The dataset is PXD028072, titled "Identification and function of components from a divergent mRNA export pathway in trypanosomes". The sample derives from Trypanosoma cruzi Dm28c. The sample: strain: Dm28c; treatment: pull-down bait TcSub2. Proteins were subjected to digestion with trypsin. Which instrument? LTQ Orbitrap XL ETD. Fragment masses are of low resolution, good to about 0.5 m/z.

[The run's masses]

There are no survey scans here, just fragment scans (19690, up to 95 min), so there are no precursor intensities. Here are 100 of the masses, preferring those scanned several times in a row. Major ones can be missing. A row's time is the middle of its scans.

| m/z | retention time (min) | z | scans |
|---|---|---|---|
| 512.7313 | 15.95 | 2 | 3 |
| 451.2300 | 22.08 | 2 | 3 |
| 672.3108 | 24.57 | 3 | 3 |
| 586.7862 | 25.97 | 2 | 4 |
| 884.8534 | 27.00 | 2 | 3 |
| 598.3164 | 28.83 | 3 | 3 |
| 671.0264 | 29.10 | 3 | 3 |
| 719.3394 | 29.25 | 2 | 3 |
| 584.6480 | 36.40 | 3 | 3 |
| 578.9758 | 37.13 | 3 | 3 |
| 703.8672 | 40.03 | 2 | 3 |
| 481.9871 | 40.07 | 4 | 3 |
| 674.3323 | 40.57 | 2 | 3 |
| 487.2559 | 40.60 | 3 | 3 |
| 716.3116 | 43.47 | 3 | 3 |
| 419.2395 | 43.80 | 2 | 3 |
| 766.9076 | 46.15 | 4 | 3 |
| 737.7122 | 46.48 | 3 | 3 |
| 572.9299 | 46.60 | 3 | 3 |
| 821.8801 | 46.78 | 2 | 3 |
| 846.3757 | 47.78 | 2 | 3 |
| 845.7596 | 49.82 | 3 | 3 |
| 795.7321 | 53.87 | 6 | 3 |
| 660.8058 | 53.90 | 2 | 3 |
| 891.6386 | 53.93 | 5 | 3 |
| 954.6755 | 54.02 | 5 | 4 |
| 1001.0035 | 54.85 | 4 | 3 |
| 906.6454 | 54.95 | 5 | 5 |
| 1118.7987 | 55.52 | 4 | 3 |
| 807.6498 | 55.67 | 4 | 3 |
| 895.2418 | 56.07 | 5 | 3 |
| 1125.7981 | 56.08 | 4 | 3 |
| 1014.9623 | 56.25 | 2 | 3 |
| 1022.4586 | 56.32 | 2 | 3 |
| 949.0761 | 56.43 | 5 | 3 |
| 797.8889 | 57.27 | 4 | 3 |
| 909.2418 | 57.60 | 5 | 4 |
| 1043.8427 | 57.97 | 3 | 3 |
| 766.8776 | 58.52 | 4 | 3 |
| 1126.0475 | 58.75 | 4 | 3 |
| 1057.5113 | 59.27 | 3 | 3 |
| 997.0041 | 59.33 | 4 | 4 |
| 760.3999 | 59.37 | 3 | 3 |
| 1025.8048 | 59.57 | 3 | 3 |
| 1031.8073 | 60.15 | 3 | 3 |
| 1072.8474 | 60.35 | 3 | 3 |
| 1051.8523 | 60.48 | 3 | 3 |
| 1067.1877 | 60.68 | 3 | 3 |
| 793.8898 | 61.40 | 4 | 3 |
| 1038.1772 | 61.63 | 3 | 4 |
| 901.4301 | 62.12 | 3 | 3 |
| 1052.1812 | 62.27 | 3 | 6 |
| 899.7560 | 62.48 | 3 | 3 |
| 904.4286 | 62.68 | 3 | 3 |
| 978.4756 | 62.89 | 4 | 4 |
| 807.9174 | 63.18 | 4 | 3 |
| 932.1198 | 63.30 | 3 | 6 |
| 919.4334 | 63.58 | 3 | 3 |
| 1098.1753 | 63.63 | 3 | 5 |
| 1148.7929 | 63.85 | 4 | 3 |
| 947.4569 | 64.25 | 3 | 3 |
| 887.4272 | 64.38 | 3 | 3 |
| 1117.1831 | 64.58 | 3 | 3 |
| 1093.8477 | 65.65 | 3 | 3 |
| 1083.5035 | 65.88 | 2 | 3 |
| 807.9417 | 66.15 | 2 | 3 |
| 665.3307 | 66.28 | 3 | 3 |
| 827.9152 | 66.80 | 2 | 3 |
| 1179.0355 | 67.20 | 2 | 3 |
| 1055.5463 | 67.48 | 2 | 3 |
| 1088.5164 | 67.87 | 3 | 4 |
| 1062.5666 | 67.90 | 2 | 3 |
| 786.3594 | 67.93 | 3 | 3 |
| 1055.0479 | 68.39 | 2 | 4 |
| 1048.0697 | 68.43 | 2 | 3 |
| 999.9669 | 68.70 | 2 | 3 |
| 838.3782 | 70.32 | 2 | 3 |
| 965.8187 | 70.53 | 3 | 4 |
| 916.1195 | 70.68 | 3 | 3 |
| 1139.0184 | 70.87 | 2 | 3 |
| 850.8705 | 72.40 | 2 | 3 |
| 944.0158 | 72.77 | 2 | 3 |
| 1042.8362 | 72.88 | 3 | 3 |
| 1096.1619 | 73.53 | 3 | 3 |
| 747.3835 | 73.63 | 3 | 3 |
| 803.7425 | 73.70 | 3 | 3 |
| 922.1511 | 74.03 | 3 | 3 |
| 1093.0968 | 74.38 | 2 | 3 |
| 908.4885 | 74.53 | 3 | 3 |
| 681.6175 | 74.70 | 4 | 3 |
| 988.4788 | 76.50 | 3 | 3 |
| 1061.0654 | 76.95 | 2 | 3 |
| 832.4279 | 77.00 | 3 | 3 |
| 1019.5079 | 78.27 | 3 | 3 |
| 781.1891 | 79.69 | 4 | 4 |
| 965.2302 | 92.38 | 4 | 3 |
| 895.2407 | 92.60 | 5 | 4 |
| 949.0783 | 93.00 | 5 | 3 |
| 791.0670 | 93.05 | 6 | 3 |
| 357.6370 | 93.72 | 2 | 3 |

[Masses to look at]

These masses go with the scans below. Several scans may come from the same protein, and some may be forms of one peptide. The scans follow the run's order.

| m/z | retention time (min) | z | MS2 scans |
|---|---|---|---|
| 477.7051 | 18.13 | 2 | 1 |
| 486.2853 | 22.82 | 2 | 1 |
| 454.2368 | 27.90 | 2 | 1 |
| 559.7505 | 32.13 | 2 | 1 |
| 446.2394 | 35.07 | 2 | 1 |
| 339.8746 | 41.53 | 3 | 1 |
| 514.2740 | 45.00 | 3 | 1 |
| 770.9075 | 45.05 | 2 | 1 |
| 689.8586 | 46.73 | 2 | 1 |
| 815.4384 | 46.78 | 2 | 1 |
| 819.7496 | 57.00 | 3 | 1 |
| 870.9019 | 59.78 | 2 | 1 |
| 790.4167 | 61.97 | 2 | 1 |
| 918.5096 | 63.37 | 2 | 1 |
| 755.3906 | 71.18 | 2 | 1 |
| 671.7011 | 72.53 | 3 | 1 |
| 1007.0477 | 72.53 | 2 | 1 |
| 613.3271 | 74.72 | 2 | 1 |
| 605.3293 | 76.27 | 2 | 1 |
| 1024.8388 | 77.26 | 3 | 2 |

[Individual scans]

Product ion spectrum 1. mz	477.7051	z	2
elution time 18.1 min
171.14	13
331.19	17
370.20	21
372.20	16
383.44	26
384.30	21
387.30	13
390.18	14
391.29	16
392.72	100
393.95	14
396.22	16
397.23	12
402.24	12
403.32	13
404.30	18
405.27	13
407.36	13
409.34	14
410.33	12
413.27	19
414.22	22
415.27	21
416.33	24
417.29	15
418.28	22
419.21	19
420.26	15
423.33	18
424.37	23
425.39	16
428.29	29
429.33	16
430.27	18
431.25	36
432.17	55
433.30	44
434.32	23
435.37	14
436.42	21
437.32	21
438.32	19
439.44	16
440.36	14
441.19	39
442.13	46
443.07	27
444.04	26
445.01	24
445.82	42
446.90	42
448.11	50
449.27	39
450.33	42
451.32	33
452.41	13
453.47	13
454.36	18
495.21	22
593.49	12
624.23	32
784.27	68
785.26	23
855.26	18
Suggested sequence: VAC[+57.0215]ETC[+57.0215]SK, probability 0.95
From: S-adenosylmethionine synthase (TCDM_02068, V5B756)
Explained peaks: 495.21: y(4), 624.23: y(5), 784.27: y(6), 392.72: y(6)^2+, 855.26: y(7), 428.29: y(7)^2+, 171.14: b(2), 331.19: b(3), 442.13: b(4)-18, 785.26: y(6) iso1

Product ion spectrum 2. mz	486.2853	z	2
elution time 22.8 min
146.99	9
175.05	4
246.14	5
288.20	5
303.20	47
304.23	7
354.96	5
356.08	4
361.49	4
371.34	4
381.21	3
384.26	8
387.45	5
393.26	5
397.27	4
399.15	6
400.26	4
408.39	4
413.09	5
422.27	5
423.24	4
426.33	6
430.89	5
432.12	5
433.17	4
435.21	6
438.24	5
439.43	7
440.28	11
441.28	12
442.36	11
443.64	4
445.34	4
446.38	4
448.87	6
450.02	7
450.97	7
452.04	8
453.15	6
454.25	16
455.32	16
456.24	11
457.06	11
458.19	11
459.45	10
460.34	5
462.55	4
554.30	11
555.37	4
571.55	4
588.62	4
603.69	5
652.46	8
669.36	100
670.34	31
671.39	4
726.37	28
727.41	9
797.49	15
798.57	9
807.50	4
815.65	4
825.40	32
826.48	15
Suggested sequence: RQVVADGVK, probability 0.95
From: Putative 60S ribosomal protein L9 (C3747_104g112, A0A2V2ULX3)
Explained peaks: 146.99: y(1), 246.14: y(2), 303.20: y(3), 384.26: b(3), 554.30: b(5), 669.36: b(6), 726.37: b(7), 825.40: b(8), 807.50: b(8)-18, 455.32: a(4), 797.49: a(8) or y(8)-18, 555.37: b(5) iso1, 670.34: b(6) iso1, 727.41: b(7) iso1, 826.48: b(8) iso1

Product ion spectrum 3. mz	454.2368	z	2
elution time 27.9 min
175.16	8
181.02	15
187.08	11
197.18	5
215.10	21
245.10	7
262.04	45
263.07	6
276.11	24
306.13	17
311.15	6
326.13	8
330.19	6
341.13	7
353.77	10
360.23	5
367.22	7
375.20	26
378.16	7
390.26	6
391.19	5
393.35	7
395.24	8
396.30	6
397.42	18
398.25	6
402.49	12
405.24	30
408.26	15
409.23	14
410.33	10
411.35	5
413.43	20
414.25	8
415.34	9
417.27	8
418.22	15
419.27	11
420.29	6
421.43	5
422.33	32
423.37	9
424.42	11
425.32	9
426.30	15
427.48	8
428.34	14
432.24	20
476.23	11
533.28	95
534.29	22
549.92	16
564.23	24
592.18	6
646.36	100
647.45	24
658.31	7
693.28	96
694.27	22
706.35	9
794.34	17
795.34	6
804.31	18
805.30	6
Suggested sequence: NM[+15.9949]ITGVTR, probability 0.99
From: Putative 60S ribosomal protein L9 (C3747_104g112, A0A2V2ULX3)
Explained peaks: 175.16: y(1), 276.11: y(2), 432.24: y(4), 533.28: y(5), 646.36: y(6), 397.42: y(7)^2+, 262.04: b(2), 476.23: b(4), 245.10: b(2)-17, 375.20: y(3) or b(3), 534.29: y(5) iso1, 647.45: y(6) iso1

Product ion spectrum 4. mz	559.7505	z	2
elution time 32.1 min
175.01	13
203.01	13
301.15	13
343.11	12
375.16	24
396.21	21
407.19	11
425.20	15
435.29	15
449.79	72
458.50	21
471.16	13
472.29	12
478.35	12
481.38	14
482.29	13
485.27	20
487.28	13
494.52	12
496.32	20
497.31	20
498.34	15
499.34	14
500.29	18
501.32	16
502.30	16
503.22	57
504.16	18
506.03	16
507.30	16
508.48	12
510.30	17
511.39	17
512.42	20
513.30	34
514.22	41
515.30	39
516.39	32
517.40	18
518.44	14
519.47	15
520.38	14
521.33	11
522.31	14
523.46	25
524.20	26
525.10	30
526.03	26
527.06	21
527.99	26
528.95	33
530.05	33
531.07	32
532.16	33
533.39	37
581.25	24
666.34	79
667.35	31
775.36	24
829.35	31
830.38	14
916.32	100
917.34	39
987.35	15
Suggested sequence: MASYYQAER, probability 0.99
From: 25 kDa translation elongation factor 1-beta (C3747_40g180, A0A2V2WZC7)
Explained peaks: 375.16: y(3), 503.22: y(4), 666.34: y(5), 829.35: y(6), 916.32: y(7), 987.35: y(8), 203.01: b(2), 425.20: a(4), 175.01: y(1) or a(2), 504.16: y(4) iso1, 667.35: y(5) iso1, 830.38: y(6) iso1, 917.34: y(7) iso1

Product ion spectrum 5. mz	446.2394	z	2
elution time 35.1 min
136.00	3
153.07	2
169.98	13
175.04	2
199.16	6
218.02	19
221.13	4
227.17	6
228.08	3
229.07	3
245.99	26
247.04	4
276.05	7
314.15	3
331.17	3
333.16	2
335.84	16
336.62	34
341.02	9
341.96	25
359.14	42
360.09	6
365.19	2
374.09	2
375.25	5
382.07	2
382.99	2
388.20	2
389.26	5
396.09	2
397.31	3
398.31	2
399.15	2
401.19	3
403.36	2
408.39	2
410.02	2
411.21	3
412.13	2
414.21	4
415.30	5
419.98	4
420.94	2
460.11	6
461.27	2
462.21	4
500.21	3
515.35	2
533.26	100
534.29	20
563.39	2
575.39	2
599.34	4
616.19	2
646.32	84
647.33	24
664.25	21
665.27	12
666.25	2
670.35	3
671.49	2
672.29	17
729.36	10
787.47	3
Compared with scan 3, this peptide measures about 15.99 Da lighter. Recurring here: that scan's y(1), y(2), y(5) and y(6). Shifted by that mass: scan 3's b(2) to 245.99, b(4) to 460.11.
Suggested sequence: NMITGVTR, probability 0.99
From: Putative 60S ribosomal protein L9 (C3747_104g112, A0A2V2ULX3)
Explained peaks: 175.04: y(1), 276.05: y(2), 375.25: y(3), 533.26: y(5), 646.32: y(6), 245.99: b(2), 359.14: b(3), 460.11: b(4), 616.19: b(6), 414.21: y(4)-18, 229.07: b(2)-17, 341.02: b(3)-18, 341.96: b(3)-17, 500.21: b(5)-17, 218.02: a(2), 331.17: a(3), 360.09: b(3) iso1, 461.27: b(4) iso1, 534.29: y(5) iso1, 647.33: y(6) iso1

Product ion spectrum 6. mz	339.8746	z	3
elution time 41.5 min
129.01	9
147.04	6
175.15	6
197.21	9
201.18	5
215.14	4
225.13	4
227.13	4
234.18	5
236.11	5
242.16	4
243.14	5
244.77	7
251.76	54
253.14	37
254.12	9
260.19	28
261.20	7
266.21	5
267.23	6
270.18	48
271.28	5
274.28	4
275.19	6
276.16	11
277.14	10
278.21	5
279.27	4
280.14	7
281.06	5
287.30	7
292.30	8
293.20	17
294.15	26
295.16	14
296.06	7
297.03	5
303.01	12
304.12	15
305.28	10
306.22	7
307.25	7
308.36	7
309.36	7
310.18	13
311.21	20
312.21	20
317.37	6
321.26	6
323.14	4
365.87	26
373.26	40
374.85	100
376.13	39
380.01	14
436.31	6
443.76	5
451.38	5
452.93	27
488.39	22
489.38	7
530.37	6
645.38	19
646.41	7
Suggested sequence: LRPYDIIK, probability 0.99
From: S-adenosylmethionine synthase (TCDM_02068, V5B756)
Explained peaks: 147.04: y(1), 260.19: y(2), 373.26: y(3), 488.39: y(4), 244.77: y(4)^2+, 374.85: y(6)^2+, 452.93: y(7)^2+, 270.18: b(2), 530.37: b(4), 645.38: b(5), 323.14: b(5)^2+, 380.01: b(6)^2+, 436.31: b(7)^2+, 129.01: y(1)-18, 243.14: y(2)-17, 365.87: y(6)-18^2+, 253.14: b(2)-17, 489.38: y(4) iso1, 646.41: b(5) iso1

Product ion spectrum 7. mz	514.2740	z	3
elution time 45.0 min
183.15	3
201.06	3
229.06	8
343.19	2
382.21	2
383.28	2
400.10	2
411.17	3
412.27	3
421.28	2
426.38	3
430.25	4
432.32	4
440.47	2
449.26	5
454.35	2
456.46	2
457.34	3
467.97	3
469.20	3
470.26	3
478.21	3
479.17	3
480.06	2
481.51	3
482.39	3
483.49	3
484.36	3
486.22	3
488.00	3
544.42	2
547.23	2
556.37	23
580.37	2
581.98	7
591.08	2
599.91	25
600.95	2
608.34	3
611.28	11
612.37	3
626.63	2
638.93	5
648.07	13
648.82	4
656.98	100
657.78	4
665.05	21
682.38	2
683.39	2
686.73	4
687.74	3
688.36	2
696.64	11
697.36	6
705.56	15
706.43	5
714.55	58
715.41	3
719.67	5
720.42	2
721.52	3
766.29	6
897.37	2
Suggested sequence: IDNSTINTALSHVR, probability 0.99
From: Putative 60S ribosomal protein L9 (C3747_104g112, A0A2V2ULX3)
Explained peaks: 411.17: y(3), 611.28: y(5), 682.38: y(6), 449.26: y(8)^2+, 556.37: y(10)^2+, 599.91: y(11)^2+, 656.98: y(12)^2+, 714.55: y(13)^2+, 229.06: b(2), 343.19: b(3), 648.07: y(12)-18^2+, 705.56: y(13)-18^2+, 201.06: a(2), 612.37: y(5) iso1

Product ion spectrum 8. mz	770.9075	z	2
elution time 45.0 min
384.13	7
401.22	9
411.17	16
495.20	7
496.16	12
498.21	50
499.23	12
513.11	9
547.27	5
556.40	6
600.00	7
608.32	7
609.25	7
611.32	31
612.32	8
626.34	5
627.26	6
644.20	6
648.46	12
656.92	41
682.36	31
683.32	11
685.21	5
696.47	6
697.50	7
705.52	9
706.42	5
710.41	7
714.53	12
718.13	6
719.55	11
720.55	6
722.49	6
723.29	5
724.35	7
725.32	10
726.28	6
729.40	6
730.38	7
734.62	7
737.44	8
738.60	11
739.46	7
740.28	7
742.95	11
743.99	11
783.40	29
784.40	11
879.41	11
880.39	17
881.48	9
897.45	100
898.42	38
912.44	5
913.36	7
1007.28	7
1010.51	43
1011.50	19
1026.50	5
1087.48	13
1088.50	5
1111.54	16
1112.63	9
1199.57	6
The same neutral mass as scan 7, at another charge and at about the same time. Recurring here: scan 7's y(3), y(5), y(6), y(10)^2+, y(12)^2+ and y(13)^2+.
Suggested sequence: IDNSTINTALSHVR, probability 0.99
From: Putative 60S ribosomal protein L9 (C3747_104g112, A0A2V2ULX3)
Explained peaks: 411.17: y(3), 498.21: y(4), 611.32: y(5), 682.36: y(6), 783.40: y(7), 897.45: y(8), 1010.51: y(9), 1111.54: y(10), 556.40: y(10)^2+, 656.92: y(12)^2+, 714.53: y(13)^2+, 644.20: b(6), 879.41: y(8)-18, 880.39: y(8)-17, 513.11: b(5)-18, 626.34: b(6)-18, 627.26: b(6)-17, 912.44: b(9)-18, 913.36: b(9)-17, 1026.50: b(10)-17, 730.38: a(7), 499.23: y(4) iso1, 612.32: y(5) iso1, 683.32: y(6) iso1, 784.40: y(7) iso1, 881.48: y(8)-17 iso1, 898.42: y(8) iso1, 1011.50: y(9) iso1, 1112.63: y(10) iso1

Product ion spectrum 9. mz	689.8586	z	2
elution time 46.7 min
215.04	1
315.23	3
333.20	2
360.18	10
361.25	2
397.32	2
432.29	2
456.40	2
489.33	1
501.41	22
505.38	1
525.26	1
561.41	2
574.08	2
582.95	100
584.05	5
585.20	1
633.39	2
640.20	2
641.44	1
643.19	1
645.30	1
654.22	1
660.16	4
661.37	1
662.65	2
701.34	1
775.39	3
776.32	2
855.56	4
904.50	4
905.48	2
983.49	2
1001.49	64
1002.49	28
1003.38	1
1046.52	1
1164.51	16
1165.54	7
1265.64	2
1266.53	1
Suggested sequence: ITYPEDVEVSVK, probability 0.99
From: Putative 60S ribosomal protein L9 (C3747_104g112, A0A2V2ULX3)
Explained peaks: 333.20: y(3), 432.29: y(4), 561.41: y(5), 775.39: y(7), 904.50: y(8), 1001.49: y(9), 501.41: y(9)^2+, 1164.51: y(10), 582.95: y(10)^2+, 1046.52: b(9), 315.23: y(3)-18, 983.49: y(9)-18, 360.18: b(3)-18, 701.34: b(6)-18, 361.25: b(3)-18 iso1, 776.32: y(7) iso1, 905.48: y(8) iso1, 1002.49: y(9) iso1, 1165.54: y(10) iso1

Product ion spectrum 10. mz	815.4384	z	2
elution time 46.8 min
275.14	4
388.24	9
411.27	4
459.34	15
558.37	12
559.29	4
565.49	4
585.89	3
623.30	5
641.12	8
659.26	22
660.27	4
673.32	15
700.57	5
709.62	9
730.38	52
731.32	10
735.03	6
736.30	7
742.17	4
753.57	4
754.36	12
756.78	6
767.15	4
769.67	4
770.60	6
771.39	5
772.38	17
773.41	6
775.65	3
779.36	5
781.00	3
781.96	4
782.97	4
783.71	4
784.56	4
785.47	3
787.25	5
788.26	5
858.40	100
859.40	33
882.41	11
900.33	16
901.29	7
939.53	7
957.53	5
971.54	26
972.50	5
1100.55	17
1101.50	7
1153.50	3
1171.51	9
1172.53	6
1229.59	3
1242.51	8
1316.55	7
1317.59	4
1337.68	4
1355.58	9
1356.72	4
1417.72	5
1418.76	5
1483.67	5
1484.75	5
Suggested sequence: VLTSEEIGAGDVALQK, probability 0.50 or VITSEEIGAGDVALQK, probability 0.50
The sequence fits with Ile and with Leu.
From: Nucleolar protein 56 (TCDM_07668, V5AU06)
Explained peaks (first sequence): 275.14: y(2), 388.24: y(3), 459.34: y(4), 558.37: y(5), 673.32: y(6), 730.38: y(7), 858.40: y(9), 971.54: y(10), 1100.55: y(11), 1229.59: y(12), 1316.55: y(13), 1417.72: y(14), 709.62: y(14)^2+, 659.26: b(6), 772.38: b(7), 900.33: b(9), 957.53: b(10), 1171.51: b(12), 1242.51: b(13), 1355.58: b(14), 1483.67: b(15), 754.36: b(7)-18, 882.41: b(9)-18, 939.53: b(10)-18, 1153.50: b(12)-18, 1337.68: b(14)-18, 559.29: y(5) iso1, 660.27: b(6) iso1, 731.32: y(7) iso1, 773.41: b(7) iso1, 859.40: y(9) iso1, 901.29: b(9) iso1, 972.50: y(10) iso1, 1101.50: y(11) iso1, 1172.53: b(12) iso1, 1317.59: y(13) iso1, 1356.72: b(14) iso1, 1418.76: y(14) iso1, 1484.75: b(15) iso1

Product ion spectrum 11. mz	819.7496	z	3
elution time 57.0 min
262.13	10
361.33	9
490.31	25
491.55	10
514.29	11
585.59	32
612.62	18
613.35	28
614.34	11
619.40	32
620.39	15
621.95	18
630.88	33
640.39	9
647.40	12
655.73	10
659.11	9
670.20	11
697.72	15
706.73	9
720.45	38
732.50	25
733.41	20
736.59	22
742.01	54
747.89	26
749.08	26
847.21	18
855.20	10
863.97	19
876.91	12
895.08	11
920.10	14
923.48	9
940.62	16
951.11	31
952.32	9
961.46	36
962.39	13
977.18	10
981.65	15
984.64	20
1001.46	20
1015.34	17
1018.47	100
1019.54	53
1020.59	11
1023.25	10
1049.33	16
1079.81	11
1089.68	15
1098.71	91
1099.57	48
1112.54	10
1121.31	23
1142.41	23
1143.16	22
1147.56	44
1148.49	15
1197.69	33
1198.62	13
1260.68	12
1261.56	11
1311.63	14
Suggested sequence: TDPTVVKDELVLEGNDLEEVSR, probability 0.99
From: Putative 60S ribosomal protein L9 (C3747_104g112, A0A2V2ULX3)
Explained peaks: 262.13: y(2), 361.33: y(3), 490.31: y(4), 619.40: y(5), 732.50: y(6), 961.46: y(8), 1018.47: y(9), 1147.56: y(10), 1260.68: y(11), 630.88: y(11)^2+, 1121.31: y(20)^2+, 514.29: b(5), 613.35: b(6), 1197.69: b(11), 720.45: b(13)^2+, 749.08: b(14)^2+, 920.10: b(17)^2+, 984.64: b(18)^2+, 1049.33: b(19)^2+, 1098.71: b(20)^2+, 1142.41: b(21)^2+, 1001.46: y(9)-17, 621.95: y(11)-18^2+, 1089.68: b(20)-18^2+, 614.34: b(6) iso1, 620.39: y(5) iso1, 962.39: y(8) iso1, 1019.54: y(9) iso1, 1148.49: y(10) iso1, 1198.62: b(11) iso1, 1261.56: y(11) iso1

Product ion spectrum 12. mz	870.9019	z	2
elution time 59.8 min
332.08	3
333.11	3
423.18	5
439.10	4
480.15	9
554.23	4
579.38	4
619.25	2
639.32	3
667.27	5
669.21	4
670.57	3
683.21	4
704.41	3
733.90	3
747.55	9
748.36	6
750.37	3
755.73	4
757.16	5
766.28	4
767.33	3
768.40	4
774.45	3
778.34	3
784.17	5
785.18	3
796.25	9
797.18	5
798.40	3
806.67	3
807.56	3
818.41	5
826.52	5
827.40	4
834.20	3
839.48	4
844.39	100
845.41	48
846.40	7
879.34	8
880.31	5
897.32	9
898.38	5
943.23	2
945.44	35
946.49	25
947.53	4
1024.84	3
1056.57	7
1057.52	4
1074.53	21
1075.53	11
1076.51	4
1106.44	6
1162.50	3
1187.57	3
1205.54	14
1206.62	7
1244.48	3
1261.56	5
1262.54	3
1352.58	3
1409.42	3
Suggested sequence: IDC[+57.0215]FMETPPAVFGEK, probability 0.99
From: Nucleolar protein 56 (TCDM_07668, V5AU06)
Explained peaks: 333.11: y(3), 480.15: y(4), 579.38: y(5), 747.55: y(7), 844.39: y(8), 945.44: y(9), 1074.53: y(10), 1205.54: y(11), 1352.58: y(12), 667.27: b(5), 796.25: b(6), 897.32: b(7), 1162.50: b(10), 1261.56: b(11), 1056.57: y(10)-18, 1187.57: y(11)-18, 778.34: b(6)-18, 879.34: b(7)-18, 797.18: b(6) iso1, 845.41: y(8) iso1, 880.31: b(7)-18 iso1, 898.38: b(7) iso1, 946.49: y(9) iso1, 1075.53: y(10) iso1, 1206.62: y(11) iso1, 1262.54: b(11) iso1

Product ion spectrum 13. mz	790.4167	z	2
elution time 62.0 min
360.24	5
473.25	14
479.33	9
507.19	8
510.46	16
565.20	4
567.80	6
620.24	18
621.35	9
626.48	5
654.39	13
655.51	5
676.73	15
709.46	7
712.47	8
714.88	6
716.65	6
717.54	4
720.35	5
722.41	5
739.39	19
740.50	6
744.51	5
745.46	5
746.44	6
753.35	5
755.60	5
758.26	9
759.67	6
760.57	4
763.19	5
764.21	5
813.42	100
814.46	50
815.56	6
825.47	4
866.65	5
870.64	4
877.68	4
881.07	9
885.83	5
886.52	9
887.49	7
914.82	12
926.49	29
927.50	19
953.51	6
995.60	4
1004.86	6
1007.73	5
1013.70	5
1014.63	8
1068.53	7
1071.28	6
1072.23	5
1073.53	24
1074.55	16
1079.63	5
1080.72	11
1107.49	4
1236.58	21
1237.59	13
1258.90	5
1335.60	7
Suggested sequence: FPVYFLPQDGVAAR, probability 0.99
From: Nicalin (TCDM_01274, V5BPU6)
Explained peaks: 473.25: y(5), 813.42: y(8), 926.49: y(9), 1073.53: y(10), 1236.58: y(11), 1335.60: y(12), 507.19: b(4), 654.39: b(5), 1107.49: b(9), 479.33: a(4), 739.39: a(6), 655.51: b(5) iso1, 814.46: y(8) iso1, 927.50: y(9) iso1, 1074.55: y(10) iso1, 1237.59: y(11) iso1

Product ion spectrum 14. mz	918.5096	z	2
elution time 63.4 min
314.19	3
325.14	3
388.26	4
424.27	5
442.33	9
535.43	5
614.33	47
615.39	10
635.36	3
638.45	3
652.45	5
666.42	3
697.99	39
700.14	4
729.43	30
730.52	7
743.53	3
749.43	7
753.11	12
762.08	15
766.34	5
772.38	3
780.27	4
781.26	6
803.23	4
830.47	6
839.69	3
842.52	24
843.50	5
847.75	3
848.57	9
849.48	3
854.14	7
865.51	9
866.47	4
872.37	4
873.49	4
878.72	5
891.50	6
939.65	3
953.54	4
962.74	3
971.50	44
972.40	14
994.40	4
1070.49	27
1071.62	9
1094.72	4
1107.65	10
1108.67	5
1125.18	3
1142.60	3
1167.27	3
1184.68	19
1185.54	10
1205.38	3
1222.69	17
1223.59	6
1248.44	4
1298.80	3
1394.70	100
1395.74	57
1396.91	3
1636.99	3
Suggested sequence: unknown

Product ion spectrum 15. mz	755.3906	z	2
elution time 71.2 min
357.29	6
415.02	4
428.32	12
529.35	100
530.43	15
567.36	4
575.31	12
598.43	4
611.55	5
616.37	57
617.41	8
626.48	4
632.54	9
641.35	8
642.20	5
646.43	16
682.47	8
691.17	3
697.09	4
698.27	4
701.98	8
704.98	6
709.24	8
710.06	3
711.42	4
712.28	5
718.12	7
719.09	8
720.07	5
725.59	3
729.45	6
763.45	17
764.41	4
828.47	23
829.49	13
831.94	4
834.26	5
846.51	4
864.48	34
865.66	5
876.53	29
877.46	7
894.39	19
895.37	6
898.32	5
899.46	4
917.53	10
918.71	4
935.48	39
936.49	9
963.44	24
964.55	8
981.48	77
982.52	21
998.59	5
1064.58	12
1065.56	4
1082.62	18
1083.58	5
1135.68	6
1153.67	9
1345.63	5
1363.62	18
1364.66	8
Suggested sequence: DLQAFATFSPWVK, probability 0.99
From: Nucleolar protein 56 (TCDM_07668, V5AU06)
Explained peaks: 529.35: y(4), 616.37: y(5), 763.45: y(6), 864.48: y(7), 935.48: y(8), 1082.62: y(9), 1153.67: y(10), 641.35: y(11)^2+, 357.29: b(3), 428.32: b(4), 575.31: b(5), 646.43: b(6), 894.39: b(8), 981.48: b(9), 1363.62: b(12), 598.43: y(5)-18, 846.51: y(7)-18, 917.53: y(8)-18, 1064.58: y(9)-18, 1135.68: y(10)-18, 632.54: y(11)-18^2+, 729.45: b(7)-18, 876.53: b(8)-18, 963.44: b(9)-18, 1345.63: b(12)-18, 530.43: y(4) iso1, 617.41: y(5) iso1, 764.41: y(6) iso1, 865.66: y(7) iso1, 895.37: b(8) iso1, 918.71: y(8)-18 iso1, 936.49: y(8) iso1, 964.55: b(9)-18 iso1, 982.52: b(9) iso1, 1083.58: y(9) iso1, 1364.66: b(12) iso1

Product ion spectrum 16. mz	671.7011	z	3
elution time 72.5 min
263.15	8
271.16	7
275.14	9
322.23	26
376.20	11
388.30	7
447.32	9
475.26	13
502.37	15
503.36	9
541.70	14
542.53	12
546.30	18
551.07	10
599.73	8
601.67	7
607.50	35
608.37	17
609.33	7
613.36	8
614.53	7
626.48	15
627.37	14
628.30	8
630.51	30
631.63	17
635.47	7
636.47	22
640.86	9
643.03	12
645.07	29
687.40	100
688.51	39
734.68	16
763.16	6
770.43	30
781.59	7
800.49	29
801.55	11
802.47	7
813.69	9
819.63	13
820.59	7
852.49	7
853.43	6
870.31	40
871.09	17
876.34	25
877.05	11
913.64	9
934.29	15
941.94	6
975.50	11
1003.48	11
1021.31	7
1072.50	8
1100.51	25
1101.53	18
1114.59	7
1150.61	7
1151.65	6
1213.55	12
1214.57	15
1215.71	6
Suggested sequence: MMLVAPNLTELIGQNIGAK, probability 0.99
From: Nucleolar protein 56 (TCDM_07668, V5AU06)
Explained peaks: 275.14: y(3), 388.30: y(4), 502.37: y(5), 630.51: y(6), 687.40: y(7), 800.49: y(8), 913.64: y(9), 734.68: y(14)^2+, 819.63: y(16)^2+, 876.34: y(17)^2+, 263.15: b(2), 376.20: b(3), 475.26: b(4), 546.30: b(5), 322.23: b(6)^2+, 1100.51: b(10), 551.07: b(10)^2+, 1213.55: b(11), 607.50: b(11)^2+, 813.69: b(15)^2+, 870.31: b(16)^2+, 934.29: b(18)^2+, 613.36: y(6)-17, 852.49: b(8)-18, 631.63: y(6) iso1, 688.51: y(7) iso1, 801.55: y(8) iso1, 1101.53: b(10) iso1

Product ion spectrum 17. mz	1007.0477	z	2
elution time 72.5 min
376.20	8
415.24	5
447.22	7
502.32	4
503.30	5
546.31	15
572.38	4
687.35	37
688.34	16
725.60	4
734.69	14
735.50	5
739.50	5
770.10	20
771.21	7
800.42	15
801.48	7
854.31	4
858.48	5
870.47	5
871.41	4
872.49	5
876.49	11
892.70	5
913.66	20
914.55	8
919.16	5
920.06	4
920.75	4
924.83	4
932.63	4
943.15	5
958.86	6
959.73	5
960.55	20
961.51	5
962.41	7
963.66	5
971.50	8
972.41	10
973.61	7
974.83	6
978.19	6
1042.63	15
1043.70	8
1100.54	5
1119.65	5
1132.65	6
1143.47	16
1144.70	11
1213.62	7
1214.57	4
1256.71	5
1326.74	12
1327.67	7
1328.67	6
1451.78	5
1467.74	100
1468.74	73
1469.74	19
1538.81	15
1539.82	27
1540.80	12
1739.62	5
Same neutral mass as scan 16, in a different charge state and at about the same time. The peaks in common include that scan's b(10), b(11), y(5), y(7), y(8), y(9), y(14)^2+ and y(17)^2+.
Suggested sequence: MMLVAPNLTELIGQNIGAK, probability 0.99
From: Nucleolar protein 56 (TCDM_07668, V5AU06)
Explained peaks: 502.32: y(5), 687.35: y(7), 800.42: y(8), 913.66: y(9), 1042.63: y(10), 1143.47: y(11), 572.38: y(11)^2+, 1256.71: y(12), 1467.74: y(14), 734.69: y(14)^2+, 1538.81: y(15), 770.10: y(15)^2+, 876.49: y(17)^2+, 376.20: b(3), 546.31: b(5), 870.47: b(8), 971.50: b(9), 1100.54: b(10), 1213.62: b(11), 1326.74: b(12), 739.50: b(7)-18, 447.22: a(4), 688.34: y(7) iso1, 801.48: y(8) iso1, 914.55: y(9) iso1, 1043.70: y(10) iso1, 1214.57: b(11) iso1, 1327.67: b(12) iso1, 1468.74: y(14) iso1

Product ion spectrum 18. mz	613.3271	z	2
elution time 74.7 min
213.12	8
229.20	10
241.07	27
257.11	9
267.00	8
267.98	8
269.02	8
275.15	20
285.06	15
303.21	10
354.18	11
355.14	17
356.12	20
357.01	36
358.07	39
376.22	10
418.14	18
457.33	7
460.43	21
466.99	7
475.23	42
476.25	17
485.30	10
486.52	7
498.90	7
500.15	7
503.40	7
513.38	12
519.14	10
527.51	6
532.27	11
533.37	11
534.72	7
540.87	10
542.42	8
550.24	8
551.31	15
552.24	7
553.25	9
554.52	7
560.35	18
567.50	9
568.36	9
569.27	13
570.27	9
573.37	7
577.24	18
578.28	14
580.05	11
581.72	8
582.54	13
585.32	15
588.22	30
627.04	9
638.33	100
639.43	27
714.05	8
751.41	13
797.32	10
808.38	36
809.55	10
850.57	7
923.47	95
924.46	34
Suggested sequence: [+42.0106]-FLDGIYVQTK, probability 0.80
From: Putative 60S ribosomal protein L9 (C3747_104g112, A0A2V2ULX3), if the peptide is right
Explained peaks: 376.22: y(3), 638.33: y(5), 751.41: y(6), 808.38: y(7), 923.47: y(8), 303.21: b(2), 418.14: b(3), 588.22: b(5), 285.06: b(2)-18, 275.15: a(2), 475.23: y(4) or b(4), 639.43: y(5) iso1, 809.55: y(7) iso1, 924.46: y(8) iso1

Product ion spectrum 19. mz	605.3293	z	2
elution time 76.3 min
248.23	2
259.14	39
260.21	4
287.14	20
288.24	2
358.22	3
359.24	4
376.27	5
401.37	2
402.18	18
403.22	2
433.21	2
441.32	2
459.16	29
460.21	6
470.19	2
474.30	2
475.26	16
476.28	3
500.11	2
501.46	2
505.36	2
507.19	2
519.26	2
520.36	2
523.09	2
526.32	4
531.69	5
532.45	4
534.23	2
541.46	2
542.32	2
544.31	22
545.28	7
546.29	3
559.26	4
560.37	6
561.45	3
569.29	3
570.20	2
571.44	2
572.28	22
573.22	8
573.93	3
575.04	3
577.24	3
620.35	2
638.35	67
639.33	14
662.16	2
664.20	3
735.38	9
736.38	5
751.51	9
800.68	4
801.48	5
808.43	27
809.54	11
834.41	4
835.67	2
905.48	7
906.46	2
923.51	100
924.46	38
Suggested sequence: [+26.0157]-FLDGIYVQTK, probability 0.85
From: Putative 60S ribosomal protein L9 (C3747_104g112, A0A2V2ULX3)
Explained peaks: 248.23: y(2), 475.26: y(4), 638.35: y(5), 751.51: y(6), 808.43: y(7), 923.51: y(8), 287.14: b(2), 402.18: b(3), 459.16: b(4), 572.28: b(5), 735.38: b(6), 834.41: b(7), 358.22: y(3)-18, 359.24: y(3)-17, 620.35: y(5)-18, 905.48: y(8)-18, 259.14: a(2), 544.31: a(5), 403.22: b(3) iso1, 460.21: b(4) iso1, 476.28: y(4) iso1, 573.22: b(5) iso1, 639.33: y(5) iso1, 736.38: b(6) iso1, 809.54: y(7) iso1, 924.46: y(8) iso1

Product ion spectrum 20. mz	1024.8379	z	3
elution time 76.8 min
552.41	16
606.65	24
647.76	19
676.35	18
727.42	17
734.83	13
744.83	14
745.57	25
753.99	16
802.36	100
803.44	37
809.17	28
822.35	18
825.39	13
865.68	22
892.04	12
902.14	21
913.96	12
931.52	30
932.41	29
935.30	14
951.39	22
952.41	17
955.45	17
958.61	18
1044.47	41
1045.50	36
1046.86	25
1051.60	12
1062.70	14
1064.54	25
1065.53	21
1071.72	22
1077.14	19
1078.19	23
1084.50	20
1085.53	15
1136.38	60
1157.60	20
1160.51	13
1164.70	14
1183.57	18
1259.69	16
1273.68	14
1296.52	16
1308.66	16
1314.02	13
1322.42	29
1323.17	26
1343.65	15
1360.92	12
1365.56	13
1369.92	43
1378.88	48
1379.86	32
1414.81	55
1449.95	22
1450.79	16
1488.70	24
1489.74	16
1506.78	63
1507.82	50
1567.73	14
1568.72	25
Suggested sequence: STLEERDAEEVTQQIADILEGDEALAAR, probability 0.99
From: Nucleolar protein 56 (TCDM_07668, V5AU06)
Explained peaks: 745.57: y(7), 802.36: y(8), 931.52: y(9), 1044.47: y(10), 1157.60: y(11), 1343.65: y(13), 1160.51: b(10), 1259.69: b(11), 1488.70: b(13), 744.83: b(13)^2+, 809.17: b(14)^2+, 865.68: b(15)^2+, 958.61: b(17)^2+, 1071.72: b(19)^2+, 1136.38: b(20)^2+, 1164.70: b(21)^2+, 1322.42: b(24)^2+, 1378.88: b(25)^2+, 1449.95: b(27)^2+, 727.42: y(7)-18, 892.04: b(16)-18^2+, 1062.70: b(19)-18^2+, 1369.92: b(25)-18^2+, 803.44: y(8) iso1, 1489.74: b(13) iso1

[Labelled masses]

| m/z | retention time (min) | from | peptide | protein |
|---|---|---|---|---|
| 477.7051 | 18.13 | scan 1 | VAC[+57.0215]ETC[+57.0215]SK | S-adenosylmethionine synthase (V5B756) |
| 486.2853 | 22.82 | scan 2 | RQVVADGVK | Putative 60S ribosomal protein L9 (A0A2V2ULX3) |
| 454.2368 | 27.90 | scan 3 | NM[+15.9949]ITGVTR | Putative 60S ribosomal protein L9 (A0A2V2ULX3) |
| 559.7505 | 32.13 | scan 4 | MASYYQAER | 25 kDa translation elongation factor 1-beta (A0A2V2WZC7) |
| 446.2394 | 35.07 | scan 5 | NMITGVTR | Putative 60S ribosomal protein L9 (A0A2V2ULX3) |
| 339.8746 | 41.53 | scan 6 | LRPYDIIK | S-adenosylmethionine synthase (V5B756) |
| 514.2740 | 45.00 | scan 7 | IDNSTINTALSHVR | Putative 60S ribosomal protein L9 (A0A2V2ULX3) |
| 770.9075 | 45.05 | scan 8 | IDNSTINTALSHVR | Putative 60S ribosomal protein L9 (A0A2V2ULX3) |
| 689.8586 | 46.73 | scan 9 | ITYPEDVEVSVK | Putative 60S ribosomal protein L9 (A0A2V2ULX3) |
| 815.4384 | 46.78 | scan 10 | VLTSEEIGAGDVALQK (I or L uncertain) | Nucleolar protein 56 (V5AU06) |
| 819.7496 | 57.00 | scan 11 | TDPTVVKDELVLEGNDLEEVSR | Putative 60S ribosomal protein L9 (A0A2V2ULX3) |
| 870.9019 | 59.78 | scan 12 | IDC[+57.0215]FMETPPAVFGEK | Nucleolar protein 56 (V5AU06) |
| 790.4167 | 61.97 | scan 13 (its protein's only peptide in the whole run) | FPVYFLPQDGVAAR | Nicalin (V5BPU6) (rests on one peptide) |
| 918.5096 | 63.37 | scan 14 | unassigned | - |
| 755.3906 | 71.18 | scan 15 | DLQAFATFSPWVK | Nucleolar protein 56 (V5AU06) |
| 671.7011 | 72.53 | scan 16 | MMLVAPNLTELIGQNIGAK | Nucleolar protein 56 (V5AU06) |
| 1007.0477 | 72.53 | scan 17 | MMLVAPNLTELIGQNIGAK | Nucleolar protein 56 (V5AU06) |
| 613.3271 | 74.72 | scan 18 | [+42.0106]-FLDGIYVQTK (uncertain) | Putative 60S ribosomal protein L9 (A0A2V2ULX3), if the peptide is right |
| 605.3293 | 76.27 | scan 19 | [+26.0157]-FLDGIYVQTK | Putative 60S ribosomal protein L9 (A0A2V2ULX3) |
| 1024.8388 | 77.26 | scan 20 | STLEERDAEEVTQQIADILEGDEALAAR | Nucleolar protein 56 (V5AU06) |

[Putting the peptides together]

- Scans 1 and 6: 2 peptides of S-adenosylmethionine synthase (TCDM_02068, V5B756). These scans cover residues 42-49 and 346-353 of its 394 residues.
- Scans 2, 3, 5, 7, 8, 9, 11 and 19: 6 peptides of Putative 60S ribosomal protein L9 (C3747_104g112, A0A2V2ULX3). These scans cover residues 9-20, 63-84, 121-129, 133-154 and 173-182 of its 189 residues. Scan 18 may belong here too.
- Scans 10, 12, 15, 16, 17 and 20: 5 peptides of Nucleolar protein 56 (TCDM_07668, V5AU06). These scans cover residues 20-48, 226-253, 299-317 and 393-407 of its 481 residues.